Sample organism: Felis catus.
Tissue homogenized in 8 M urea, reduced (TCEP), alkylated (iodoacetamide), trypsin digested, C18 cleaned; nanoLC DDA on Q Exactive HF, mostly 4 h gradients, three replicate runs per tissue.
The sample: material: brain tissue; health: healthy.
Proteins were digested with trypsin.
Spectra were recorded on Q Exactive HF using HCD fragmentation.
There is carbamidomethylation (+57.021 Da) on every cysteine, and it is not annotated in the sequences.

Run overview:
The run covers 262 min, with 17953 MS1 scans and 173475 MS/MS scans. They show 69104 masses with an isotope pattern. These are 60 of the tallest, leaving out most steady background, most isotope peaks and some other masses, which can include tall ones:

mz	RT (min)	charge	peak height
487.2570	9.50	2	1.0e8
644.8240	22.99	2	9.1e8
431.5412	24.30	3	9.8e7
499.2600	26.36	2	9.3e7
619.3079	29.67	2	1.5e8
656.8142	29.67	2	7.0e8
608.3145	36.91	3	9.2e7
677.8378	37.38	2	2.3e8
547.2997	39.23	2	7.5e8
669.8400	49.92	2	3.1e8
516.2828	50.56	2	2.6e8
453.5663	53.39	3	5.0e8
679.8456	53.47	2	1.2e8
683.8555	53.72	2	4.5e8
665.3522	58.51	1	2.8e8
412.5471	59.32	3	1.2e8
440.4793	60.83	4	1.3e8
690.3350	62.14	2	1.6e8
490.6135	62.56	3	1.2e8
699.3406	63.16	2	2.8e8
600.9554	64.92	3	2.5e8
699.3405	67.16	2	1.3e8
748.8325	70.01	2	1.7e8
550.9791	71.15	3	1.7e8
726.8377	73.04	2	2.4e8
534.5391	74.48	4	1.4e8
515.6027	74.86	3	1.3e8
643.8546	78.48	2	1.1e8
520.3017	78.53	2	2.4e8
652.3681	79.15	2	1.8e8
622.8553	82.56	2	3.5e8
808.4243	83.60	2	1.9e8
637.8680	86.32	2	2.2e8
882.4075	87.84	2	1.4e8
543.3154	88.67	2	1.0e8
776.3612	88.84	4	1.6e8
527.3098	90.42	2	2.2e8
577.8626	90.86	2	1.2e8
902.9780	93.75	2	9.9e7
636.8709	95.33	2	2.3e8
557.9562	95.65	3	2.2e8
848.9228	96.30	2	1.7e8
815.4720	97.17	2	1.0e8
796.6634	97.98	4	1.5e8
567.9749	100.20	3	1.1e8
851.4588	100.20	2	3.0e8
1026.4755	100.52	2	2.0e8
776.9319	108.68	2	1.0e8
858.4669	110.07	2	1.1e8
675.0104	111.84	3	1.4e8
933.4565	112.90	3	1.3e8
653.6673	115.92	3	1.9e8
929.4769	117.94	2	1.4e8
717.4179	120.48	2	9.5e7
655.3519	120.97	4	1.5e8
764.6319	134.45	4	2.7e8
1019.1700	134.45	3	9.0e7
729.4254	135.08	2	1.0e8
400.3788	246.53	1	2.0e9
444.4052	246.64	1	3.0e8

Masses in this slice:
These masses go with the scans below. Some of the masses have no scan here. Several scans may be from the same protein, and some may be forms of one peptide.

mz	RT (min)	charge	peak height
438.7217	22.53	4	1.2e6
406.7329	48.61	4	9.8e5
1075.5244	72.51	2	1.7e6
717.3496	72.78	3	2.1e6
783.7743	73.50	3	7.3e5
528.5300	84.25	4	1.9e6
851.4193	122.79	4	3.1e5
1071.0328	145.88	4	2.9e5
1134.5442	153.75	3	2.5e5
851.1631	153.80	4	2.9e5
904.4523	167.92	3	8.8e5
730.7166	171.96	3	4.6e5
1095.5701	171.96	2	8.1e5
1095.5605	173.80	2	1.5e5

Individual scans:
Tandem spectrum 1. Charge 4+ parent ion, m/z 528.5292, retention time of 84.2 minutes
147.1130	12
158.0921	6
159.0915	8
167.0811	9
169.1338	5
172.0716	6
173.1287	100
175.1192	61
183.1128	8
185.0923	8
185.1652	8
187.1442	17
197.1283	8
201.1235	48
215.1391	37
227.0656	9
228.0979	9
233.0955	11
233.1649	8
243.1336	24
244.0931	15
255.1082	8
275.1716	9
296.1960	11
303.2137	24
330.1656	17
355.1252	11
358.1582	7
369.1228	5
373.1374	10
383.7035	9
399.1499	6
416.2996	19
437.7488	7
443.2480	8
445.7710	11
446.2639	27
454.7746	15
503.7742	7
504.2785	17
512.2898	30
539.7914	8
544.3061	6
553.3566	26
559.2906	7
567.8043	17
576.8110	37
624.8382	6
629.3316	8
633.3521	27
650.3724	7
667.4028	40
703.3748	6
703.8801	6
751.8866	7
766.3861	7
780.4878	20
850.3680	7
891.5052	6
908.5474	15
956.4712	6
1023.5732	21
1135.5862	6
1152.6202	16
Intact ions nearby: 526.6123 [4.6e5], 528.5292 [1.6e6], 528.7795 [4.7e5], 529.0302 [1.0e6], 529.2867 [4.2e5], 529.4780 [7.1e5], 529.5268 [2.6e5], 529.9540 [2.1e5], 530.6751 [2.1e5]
Assignment: ISIEMNGTLEDQLNHLKR [secure, 99%]
Protein: Actinin alpha 4 (ACTN4, A0ABI8A962)
Assigned peaks:
175.1192  y1
303.2137  y2
416.2996  y3
553.3566  y4
667.4028  y5
780.4878  y6
908.5474  y7
454.7746  y7++
1023.5732  y8
512.2898  y8++
1152.6202  y9
576.8110  y9++
633.3521  y10++
201.1235  b2
443.2480  b4
158.0921  y1-NH3
650.3724  y5-NH3
446.2639  y7-NH3++
503.7742  y8-NH3++
1135.5862  y9-NH3
567.8043  y9-H2O++
624.8382  y10-NH3++
703.3748  y12-H2O++
703.8801  y12-NH3++
183.1128  b2-H2O
296.1960  b3-H2O
173.1287  a2
172.0716  int. NG
187.1442  int. TL-CO
197.1283  int. TL-H2O
215.1391  int. TL
243.1336  int. IE
244.0931  int. DQ
330.1656  int. SIE
355.1252  int. EDQ-H2O
373.1374  int. EDQ

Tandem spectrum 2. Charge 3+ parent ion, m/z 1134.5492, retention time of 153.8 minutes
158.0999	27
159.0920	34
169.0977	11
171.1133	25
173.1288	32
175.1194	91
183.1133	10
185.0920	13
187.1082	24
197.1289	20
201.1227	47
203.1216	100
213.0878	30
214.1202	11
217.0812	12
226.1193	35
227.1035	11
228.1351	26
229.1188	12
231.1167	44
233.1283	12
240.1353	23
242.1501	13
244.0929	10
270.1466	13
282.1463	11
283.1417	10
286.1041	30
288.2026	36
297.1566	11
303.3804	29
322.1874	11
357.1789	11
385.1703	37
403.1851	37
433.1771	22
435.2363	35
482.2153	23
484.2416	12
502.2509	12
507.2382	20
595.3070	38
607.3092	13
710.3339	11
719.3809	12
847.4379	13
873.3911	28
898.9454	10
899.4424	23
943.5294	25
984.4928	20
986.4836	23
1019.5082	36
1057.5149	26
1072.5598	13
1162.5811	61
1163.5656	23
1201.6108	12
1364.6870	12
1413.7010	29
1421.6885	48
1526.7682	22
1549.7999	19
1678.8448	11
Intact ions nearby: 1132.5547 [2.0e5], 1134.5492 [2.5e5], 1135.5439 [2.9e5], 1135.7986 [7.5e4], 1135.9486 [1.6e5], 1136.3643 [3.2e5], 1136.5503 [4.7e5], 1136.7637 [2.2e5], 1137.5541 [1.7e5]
Assignment: MVSDINNGWQHLEQAEKGYEEWLLNEIR [probable, 90%]
Protein: Actinin alpha 4 (ACTN4, A0ABI8A962)
Assigned peaks:
175.1194  y1
288.2026  y2
943.5294  y7
1072.5598  y8
1201.6108  y9
1364.6870  y10
1421.6885  y11
1549.7999  y12
1678.8448  y13
231.1167  b2
433.1771  b4
203.1216  a2
357.1789  int. LNE
159.0920  imm. W

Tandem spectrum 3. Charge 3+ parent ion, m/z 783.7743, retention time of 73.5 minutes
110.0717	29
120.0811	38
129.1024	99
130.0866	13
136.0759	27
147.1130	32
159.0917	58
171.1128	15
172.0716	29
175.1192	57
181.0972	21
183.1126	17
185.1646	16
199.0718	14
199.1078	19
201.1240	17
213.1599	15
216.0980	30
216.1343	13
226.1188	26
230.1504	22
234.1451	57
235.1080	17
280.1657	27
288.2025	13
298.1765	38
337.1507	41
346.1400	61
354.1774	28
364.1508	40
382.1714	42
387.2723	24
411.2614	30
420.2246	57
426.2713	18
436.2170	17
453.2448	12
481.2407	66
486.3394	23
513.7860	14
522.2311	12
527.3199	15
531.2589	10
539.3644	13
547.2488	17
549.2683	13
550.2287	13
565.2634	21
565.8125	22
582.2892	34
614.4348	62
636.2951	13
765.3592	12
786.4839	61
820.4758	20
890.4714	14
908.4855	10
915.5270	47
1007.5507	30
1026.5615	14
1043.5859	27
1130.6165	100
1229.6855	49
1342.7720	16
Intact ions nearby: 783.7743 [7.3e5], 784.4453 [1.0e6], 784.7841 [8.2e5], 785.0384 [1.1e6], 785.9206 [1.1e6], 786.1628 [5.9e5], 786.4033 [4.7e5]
Assignment: [Gln->pyro-Glu]-QVGNVTKPTVIVSQEGDKVVIR [secure, 99%]
Protein: Cytosolic fatty-acid binding proteins domain-containing protein (FABP7, A0ABI7X8K5)
Assigned peaks:
175.1192  y1
288.2025  y2
387.2723  y3
486.3394  y4
614.4348  y5
786.4839  y7
915.5270  y8
1043.5859  y9
1130.6165  y10
565.8125  y10++
1229.6855  y11
1342.7720  y12
820.4758  y15++
382.1714  b4
481.2407  b5
582.2892  b6
908.4855  b9
1007.5507  b10
1026.5615  y9-NH3
513.7860  y9-NH3++
565.2634  b6-NH3
890.4714  b9-H2O
183.1126  a2
354.1774  a4
453.2448  a5
171.1128  int. PT-CO
172.0716  int. GN
181.0972  int. PT-H2O
185.1646  int. VI-CO
199.1078  int. PT
201.1240  int. VT
213.1599  int. VI
216.0980  int. SQ
230.1504  int. TK
280.1657  int. PTV-H2O
298.1765  int. PTV
411.2614  int. PTVI
426.2713  int. VTKP

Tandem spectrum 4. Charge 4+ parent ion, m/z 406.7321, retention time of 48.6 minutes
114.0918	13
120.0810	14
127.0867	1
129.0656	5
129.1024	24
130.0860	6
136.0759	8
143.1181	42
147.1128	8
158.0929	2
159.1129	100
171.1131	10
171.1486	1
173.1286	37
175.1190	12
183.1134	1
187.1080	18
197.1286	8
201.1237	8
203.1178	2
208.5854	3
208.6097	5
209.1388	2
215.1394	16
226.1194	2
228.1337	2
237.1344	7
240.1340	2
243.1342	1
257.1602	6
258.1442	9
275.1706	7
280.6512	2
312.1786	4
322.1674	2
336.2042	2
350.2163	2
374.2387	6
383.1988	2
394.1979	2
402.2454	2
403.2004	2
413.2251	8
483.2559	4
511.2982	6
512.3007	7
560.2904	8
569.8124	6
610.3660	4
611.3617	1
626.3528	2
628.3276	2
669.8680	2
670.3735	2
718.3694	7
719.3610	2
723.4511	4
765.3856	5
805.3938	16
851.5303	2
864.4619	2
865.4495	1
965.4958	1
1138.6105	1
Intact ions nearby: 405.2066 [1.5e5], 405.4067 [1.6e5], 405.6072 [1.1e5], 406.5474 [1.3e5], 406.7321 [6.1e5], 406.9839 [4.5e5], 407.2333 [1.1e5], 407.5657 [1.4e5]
Assignment: SVVSLDGDKLVHVQK [secure, 99%]
Protein: Cytosolic fatty-acid binding proteins domain-containing protein (FABP7, A0ABI7X8K5)
Assigned peaks:
147.1128  y1
275.1706  y2
374.2387  y3
511.2982  y4
610.3660  y5
723.4511  y6
851.5303  y7
512.3007  y9++
1138.6105  y10
569.8124  y10++
626.3528  y11++
669.8680  y12++
187.1080  b2
129.1024  y1-H2O
130.0860  y1-NH3
257.1602  y2-H2O
258.1442  y2-NH3
159.1129  a2
336.2042  int. VHV
350.2163  int. LVH
670.3735  y12++ isotope

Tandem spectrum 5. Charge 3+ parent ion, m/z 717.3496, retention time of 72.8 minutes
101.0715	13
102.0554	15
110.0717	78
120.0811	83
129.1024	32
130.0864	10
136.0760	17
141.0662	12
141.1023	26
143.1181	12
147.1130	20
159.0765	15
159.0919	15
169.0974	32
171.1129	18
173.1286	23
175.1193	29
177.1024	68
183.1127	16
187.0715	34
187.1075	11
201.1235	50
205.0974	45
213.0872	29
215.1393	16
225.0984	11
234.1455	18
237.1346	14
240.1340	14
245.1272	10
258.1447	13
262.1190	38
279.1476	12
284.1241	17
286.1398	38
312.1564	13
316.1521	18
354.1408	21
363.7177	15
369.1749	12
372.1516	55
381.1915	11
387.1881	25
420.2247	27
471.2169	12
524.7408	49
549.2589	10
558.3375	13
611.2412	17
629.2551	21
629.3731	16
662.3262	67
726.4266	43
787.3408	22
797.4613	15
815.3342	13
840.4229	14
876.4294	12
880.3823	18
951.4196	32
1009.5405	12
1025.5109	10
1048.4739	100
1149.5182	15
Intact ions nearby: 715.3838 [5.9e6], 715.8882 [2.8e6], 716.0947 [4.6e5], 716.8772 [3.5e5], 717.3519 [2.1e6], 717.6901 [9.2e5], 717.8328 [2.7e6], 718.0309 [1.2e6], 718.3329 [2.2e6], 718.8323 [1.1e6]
Assignment: TNDPALGLEDDPDAPAAQLAR [probable, 90%]
Protein: Proprotein convertase subtilisin/kexin type 1 inhibitor (PCSK1N, A0ABI7W3X6)
Assigned peaks:
175.1193  y1
558.3375  y5
629.3731  y6
726.4266  y7
363.7177  y7++
797.4613  y8
1009.5405  y10
101.0715  imm. Q
102.0554  imm. E

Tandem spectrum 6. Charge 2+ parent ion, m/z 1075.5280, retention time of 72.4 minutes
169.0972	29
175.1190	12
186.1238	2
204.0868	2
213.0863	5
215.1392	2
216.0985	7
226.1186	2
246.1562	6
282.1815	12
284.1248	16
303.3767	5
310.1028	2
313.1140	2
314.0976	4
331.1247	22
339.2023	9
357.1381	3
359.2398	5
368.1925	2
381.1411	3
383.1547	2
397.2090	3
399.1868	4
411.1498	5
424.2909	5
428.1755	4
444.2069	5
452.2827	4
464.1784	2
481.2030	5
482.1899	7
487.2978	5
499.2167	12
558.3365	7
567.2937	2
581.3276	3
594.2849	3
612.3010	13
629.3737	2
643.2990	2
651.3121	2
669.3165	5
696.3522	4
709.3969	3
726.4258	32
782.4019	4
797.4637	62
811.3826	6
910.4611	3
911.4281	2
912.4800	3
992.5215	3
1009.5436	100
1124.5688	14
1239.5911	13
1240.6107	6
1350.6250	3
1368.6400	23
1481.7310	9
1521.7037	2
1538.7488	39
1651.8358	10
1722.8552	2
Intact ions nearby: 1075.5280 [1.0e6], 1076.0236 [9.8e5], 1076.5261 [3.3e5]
The same neutral mass as scan 5, at another charge and at about the same time. Recurring here: that scan's y1, y5, y6, y7, y8 and y10.
Assignment: TNDPALGLEDDPDAPAAQLAR [secure, 99%]
Protein: Proprotein convertase subtilisin/kexin type 1 inhibitor (PCSK1N, A0ABI7W3X6)
Assigned peaks:
175.1190  y1
246.1562  y2
359.2398  y3
487.2978  y4
558.3365  y5
629.3737  y6
726.4258  y7
797.4637  y8
912.4800  y9
1009.5436  y10
1124.5688  y11
1239.5911  y12
1368.6400  y13
1481.7310  y14
1538.7488  y15
1651.8358  y16
1722.8552  y17
910.4611  y18++
216.0985  b2
331.1247  b3
428.1755  b4
499.2167  b5
612.3010  b6
669.3165  b7
782.4019  b8
709.3969  y7-NH3
992.5215  y10-NH3
1350.6250  y13-H2O
1521.7037  y15-NH3
313.1140  b3-H2O
314.0976  b3-NH3
411.1498  b4-NH3
481.2030  b5-H2O
482.1899  b5-NH3
594.2849  b6-H2O
651.3121  b7-H2O
169.0972  int. PA
213.0863  int. DP
282.1815  int. PAL
284.1248  int. DPA
339.2023  int. PALG
368.1925  int. PAAQ
397.2090  int. DPAL
581.3276  int. PALGLE

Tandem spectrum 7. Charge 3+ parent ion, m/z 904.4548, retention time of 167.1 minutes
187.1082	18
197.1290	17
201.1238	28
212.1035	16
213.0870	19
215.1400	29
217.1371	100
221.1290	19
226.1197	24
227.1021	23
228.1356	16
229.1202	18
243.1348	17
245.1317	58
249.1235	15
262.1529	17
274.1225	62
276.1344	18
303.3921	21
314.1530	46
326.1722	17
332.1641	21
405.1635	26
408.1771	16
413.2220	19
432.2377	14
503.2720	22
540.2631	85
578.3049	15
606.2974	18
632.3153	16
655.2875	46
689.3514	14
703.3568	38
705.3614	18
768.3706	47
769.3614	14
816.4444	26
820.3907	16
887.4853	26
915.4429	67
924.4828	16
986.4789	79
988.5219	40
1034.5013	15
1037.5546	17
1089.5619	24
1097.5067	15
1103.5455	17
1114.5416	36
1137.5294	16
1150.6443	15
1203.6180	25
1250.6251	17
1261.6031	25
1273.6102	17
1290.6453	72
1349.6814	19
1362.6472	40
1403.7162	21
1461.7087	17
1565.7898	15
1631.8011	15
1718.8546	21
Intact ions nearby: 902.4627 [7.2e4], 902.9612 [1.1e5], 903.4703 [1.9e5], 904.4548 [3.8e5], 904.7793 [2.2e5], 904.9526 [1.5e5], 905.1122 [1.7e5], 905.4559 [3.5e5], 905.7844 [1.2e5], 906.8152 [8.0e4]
Assignment: IMSVVDPNHSGLVTFQAFIDFMSR [secure, 99%]
Protein: Actinin alpha 4 (ACTN4, A0ABI8A962)
Assigned peaks:
262.1529  y2
540.2631  y4
655.2875  y5
768.3706  y6
915.4429  y7
986.4789  y8
1114.5416  y9
1261.6031  y10
1362.6472  y11
1461.7087  y12
1631.8011  y14
1718.8546  y15
245.1317  b2
332.1641  b3
1137.5294  b11
1250.6251  b12
1349.6814  b13
1097.5067  y9-NH3
1290.6453  y23-H2O++
314.1530  b3-H2O
413.2220  b4-H2O
217.1371  a2
187.1082  int. SV
201.1238  int. VT
212.1035  int. PN
213.0870  int. DP
221.1290  int. TF-CO
229.1202  int. ID
249.1235  int. TF
276.1344  int. FQ
606.2974  int. PNHSGL

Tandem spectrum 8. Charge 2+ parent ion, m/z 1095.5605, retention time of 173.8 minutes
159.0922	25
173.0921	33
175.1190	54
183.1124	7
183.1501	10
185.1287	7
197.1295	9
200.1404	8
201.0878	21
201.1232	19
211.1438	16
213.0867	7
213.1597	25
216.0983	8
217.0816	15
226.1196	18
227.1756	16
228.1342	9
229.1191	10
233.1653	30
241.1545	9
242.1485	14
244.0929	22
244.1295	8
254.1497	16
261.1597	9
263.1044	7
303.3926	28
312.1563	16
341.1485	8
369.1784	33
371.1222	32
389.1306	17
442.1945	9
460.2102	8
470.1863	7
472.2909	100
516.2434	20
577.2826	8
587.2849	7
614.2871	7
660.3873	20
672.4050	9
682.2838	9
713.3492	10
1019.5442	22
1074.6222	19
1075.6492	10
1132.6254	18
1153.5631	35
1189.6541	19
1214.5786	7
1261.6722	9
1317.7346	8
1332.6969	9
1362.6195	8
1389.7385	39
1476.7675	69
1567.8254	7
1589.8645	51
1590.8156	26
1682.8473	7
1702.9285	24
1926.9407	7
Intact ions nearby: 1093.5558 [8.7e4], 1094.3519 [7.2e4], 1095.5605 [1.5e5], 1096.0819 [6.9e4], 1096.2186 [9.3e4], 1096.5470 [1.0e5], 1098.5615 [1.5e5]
Assignment: ESGDVLLSGAEIFAELGEVVR [secure, 99%]
Protein: Ketimine reductase mu-crystallin (CRYM, A0ABI7YTM2)
Assigned peaks:
175.1190  y1
672.4050  y6
1019.5442  y9
1132.6254  y10
1261.6722  y11
1332.6969  y12
1389.7385  y13
1476.7675  y14
1589.8645  y15
1702.9285  y16
217.0816  b2
389.1306  b4
371.1222  b4-H2O
470.1863  b5-H2O
1153.5631  b12-H2O
216.0983  int. SGA

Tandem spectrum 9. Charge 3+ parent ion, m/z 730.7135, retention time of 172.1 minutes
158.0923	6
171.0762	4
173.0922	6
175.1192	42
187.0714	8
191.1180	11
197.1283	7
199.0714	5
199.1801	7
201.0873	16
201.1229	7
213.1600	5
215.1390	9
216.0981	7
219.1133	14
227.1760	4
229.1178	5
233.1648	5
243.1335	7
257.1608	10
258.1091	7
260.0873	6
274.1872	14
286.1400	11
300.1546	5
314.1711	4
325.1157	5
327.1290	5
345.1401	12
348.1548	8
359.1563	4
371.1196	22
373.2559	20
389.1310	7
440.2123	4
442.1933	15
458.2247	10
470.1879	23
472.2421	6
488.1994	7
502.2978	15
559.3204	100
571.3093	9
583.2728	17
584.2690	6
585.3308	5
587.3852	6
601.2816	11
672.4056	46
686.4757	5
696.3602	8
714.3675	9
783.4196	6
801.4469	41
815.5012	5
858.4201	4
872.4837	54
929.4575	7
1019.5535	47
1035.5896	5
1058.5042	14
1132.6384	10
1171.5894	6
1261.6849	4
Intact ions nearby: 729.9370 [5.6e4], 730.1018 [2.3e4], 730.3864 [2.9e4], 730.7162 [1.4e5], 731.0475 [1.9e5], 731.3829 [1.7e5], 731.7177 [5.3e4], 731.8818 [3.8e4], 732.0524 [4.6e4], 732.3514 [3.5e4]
The same neutral mass as scan 8, at another charge, but 2 min earlier. Shared peaks include that scan's b4, y1, y6, y9, y10 and y11.
Assignment: ESGDVLLSGAEIFAELGEVVR [secure, 99%]
Protein: Ketimine reductase mu-crystallin (CRYM, A0ABI7YTM2)
Assigned peaks:
175.1192  y1
274.1872  y2
373.2559  y3
502.2978  y4
559.3204  y5
672.4056  y6
801.4469  y7
872.4837  y8
1019.5535  y9
1132.6384  y10
1261.6849  y11
389.1310  b4
488.1994  b5
601.2816  b6
714.3675  b7
858.4201  b9
929.4575  b10
1058.5042  b11
1171.5894  b12
158.0923  y1-NH3
257.1608  y2-NH3
199.0714  b2-H2O
371.1196  b4-H2O
470.1879  b5-H2O
583.2728  b6-H2O
696.3602  b7-H2O
173.0922  int. AE-CO
187.0714  int. GE
191.1180  int. FA-CO
199.1801  int. LL-CO
201.0873  int. AE
201.1229  int. LS
213.1600  int. VL
215.1390  int. EI-CO
216.0981  int. SGA
219.1133  int. FA
227.1760  int. LL
229.1178  int. EV
243.1335  int. EI
258.1091  int. GAE
260.0873  int. SGD
286.1400  int. GEV
300.1546  int. ELG
314.1711  int. AEI
345.1401  int. SGAE
348.1548  int. FAE
359.1563  int. SGDV

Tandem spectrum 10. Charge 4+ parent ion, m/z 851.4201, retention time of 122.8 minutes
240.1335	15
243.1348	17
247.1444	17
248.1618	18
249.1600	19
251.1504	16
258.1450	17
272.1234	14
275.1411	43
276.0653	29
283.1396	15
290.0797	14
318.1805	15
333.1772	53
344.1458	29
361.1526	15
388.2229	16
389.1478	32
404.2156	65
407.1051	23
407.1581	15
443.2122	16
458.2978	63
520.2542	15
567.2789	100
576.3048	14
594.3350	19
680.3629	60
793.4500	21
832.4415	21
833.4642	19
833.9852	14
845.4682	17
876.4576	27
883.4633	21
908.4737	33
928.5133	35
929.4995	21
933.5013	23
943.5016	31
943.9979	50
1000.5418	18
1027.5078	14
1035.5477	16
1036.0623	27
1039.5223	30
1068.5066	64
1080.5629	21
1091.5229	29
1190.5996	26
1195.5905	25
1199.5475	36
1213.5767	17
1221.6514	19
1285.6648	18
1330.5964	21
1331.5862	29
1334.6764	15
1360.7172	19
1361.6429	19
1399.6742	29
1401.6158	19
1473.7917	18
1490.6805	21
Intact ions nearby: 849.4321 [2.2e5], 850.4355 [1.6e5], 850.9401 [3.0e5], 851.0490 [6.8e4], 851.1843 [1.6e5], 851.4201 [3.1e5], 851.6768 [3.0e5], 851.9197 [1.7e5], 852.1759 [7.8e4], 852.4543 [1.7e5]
Assignment: HLLETPGQYLVYNGDLVEYEADHMAQLQR [probable, 90%]
Protein: Exocyst complex component 8 (EXOC8, A0ABI7XLJ6)
Assigned peaks:
883.4633  y7
1361.6429  y11
1490.6805  y12
251.1504  b2
247.1444  b4++
594.3350  b5
876.4576  b8
1039.5223  b9
520.2542  b9++
576.3048  b5-H2O

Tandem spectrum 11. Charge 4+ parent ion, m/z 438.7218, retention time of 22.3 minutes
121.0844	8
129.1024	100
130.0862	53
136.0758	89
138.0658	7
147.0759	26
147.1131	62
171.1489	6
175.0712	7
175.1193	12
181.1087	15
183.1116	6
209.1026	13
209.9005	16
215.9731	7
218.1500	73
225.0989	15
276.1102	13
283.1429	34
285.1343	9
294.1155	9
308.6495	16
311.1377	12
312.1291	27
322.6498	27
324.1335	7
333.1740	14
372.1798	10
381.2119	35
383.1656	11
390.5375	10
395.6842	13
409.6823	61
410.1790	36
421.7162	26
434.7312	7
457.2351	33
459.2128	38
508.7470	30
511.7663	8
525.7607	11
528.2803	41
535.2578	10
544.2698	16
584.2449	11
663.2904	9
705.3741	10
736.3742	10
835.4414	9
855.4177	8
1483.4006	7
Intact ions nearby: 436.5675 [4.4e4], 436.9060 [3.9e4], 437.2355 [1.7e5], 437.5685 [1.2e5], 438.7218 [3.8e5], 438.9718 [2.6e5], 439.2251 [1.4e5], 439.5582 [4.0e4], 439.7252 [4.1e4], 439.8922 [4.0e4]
Assignment: SSHAGSGPHVVAHFYAK [secure, 99%]
Protein: U8 snoRNA-decapping enzyme (NUDT16, A0ABI7ZD74)
Assigned peaks:
147.1131  y1
218.1500  y2
381.2119  y3
528.2803  y4
333.1740  y5++
736.3742  y6
835.4414  y7
457.2351  y13+++
175.0712  b2
312.1291  b3
383.1656  b4
584.2449  b7
409.6823  b9++
459.2128  b10++
508.7470  b11++
544.2698  b12++
129.1024  y1-H2O
130.0862  y1-NH3
294.1155  b3-H2O
663.2904  b8-H2O
535.2578  b12-H2O++
147.0759  a2
181.1087  int. HA-CO
209.1026  int. HA
225.0989  int. SH
283.1429  int. FY-CO
285.1343  int. HF
311.1377  int. FY
136.0758  imm. Y

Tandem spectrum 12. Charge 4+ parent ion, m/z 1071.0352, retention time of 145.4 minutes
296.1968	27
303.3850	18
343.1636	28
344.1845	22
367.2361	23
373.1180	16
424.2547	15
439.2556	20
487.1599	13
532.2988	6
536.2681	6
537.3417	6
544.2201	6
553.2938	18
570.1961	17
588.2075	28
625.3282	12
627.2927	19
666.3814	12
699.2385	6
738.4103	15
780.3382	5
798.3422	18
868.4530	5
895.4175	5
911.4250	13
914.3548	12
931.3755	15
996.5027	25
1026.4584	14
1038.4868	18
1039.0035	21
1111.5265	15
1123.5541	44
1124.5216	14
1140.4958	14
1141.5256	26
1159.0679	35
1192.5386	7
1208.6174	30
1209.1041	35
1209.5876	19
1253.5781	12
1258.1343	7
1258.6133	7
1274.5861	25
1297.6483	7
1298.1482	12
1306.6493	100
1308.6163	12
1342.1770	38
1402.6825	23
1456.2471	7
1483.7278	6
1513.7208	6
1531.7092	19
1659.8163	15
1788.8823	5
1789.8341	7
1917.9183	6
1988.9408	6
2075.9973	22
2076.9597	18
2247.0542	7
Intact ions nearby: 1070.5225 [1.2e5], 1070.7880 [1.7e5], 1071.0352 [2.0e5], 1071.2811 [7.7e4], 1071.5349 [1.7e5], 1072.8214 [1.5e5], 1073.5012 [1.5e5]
Assignment: TLEPCDNTPIIDNIAPVVAGISAEEKEKYDEEISSLYR at M+2 [favoured, 80%]; TLEPCDNTPIIDN[Deamidated]IAPVVAGISAEEKEKYDEEISSLYR at M+1 [outside chance, 15%]
Protein: Kinesin-like protein (KIF5C, A0ABI7XK01)
Assigned peaks (first sequence):
625.3282  y5
738.4103  y6
996.5027  y8
1111.5265  y9
1274.5861  y10
1402.6825  y11
1531.7092  y12
1659.8163  y13
1788.8823  y14
1917.9183  y15
1988.9408  y16
2075.9973  y17
1038.4868  y17++
1123.5541  y19++
1159.0679  y20++
1208.6174  y21++
1258.1343  y22++
1306.6493  y23++
1342.1770  y24++
344.1845  b3
931.3755  b8
1141.5256  b10
1513.7208  y12-H2O
1297.6483  y23-H2O++
1298.1482  y23-NH3++
914.3548  b8-NH3
296.1968  int. PVV
343.1636  int. IDN
367.2361  int. APVV
373.1180  int. PCD
424.2547  int. PVVAG
439.2556  int. PIID
487.1599  int. PCDN
537.3417  int. PVVAGI
553.2938  int. PIIDN
588.2075  int. PCDNT
666.3814  int. PIIDNI

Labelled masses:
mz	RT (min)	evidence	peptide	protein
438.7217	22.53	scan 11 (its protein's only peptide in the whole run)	SSHAGSGPHVVAHFYAK	NUDT16 (rests on one peptide)
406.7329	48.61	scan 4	SVVSLDGDKLVHVQK	FABP7
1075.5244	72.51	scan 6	TNDPALGLEDDPDAPAAQLAR	PCSK1N
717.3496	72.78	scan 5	TNDPALGLEDDPDAPAAQLAR	PCSK1N
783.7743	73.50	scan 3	[Gln->pyro-Glu]-QVGNVTKPTVIVSQEGDKVVIR	FABP7
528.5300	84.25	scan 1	ISIEMNGTLEDQLNHLKR	ACTN4
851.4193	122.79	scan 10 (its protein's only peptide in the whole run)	HLLETPGQYLVYNGDLVEYEADHMAQLQR	EXOC8 (rests on one peptide)
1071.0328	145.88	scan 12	TLEPCDNTPIIDNIAPVVAGISAEEKEKYDEEISSLYR at M+2 (uncertain)	KIF5C
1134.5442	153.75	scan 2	MVSDINNGWQHLEQAEKGYEEWLLNEIR	ACTN4
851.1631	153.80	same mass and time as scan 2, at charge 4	MVSDINNGWQHLEQAEKGYEEWLLNEIR	ACTN4
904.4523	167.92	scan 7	IMSVVDPNHSGLVTFQAFIDFMSR	ACTN4
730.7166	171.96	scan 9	ESGDVLLSGAEIFAELGEVVR	CRYM
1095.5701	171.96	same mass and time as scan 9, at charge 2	ESGDVLLSGAEIFAELGEVVR	CRYM
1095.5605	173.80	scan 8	ESGDVLLSGAEIFAELGEVVR	CRYM

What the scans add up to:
- Scans 1, 2 and 7: 3 peptides of Actinin alpha 4 (ACTN4, A0ABI8A962). These scans cover residues 492-519, 788-805 and 949-972 of its 1046 residues.
- Scans 3 and 4: 2 peptides of Cytosolic fatty-acid binding proteins domain-containing protein (FABP7, A0ABI7X8K5). These scans cover residues 32-53 and 83-97 of its 157 residues.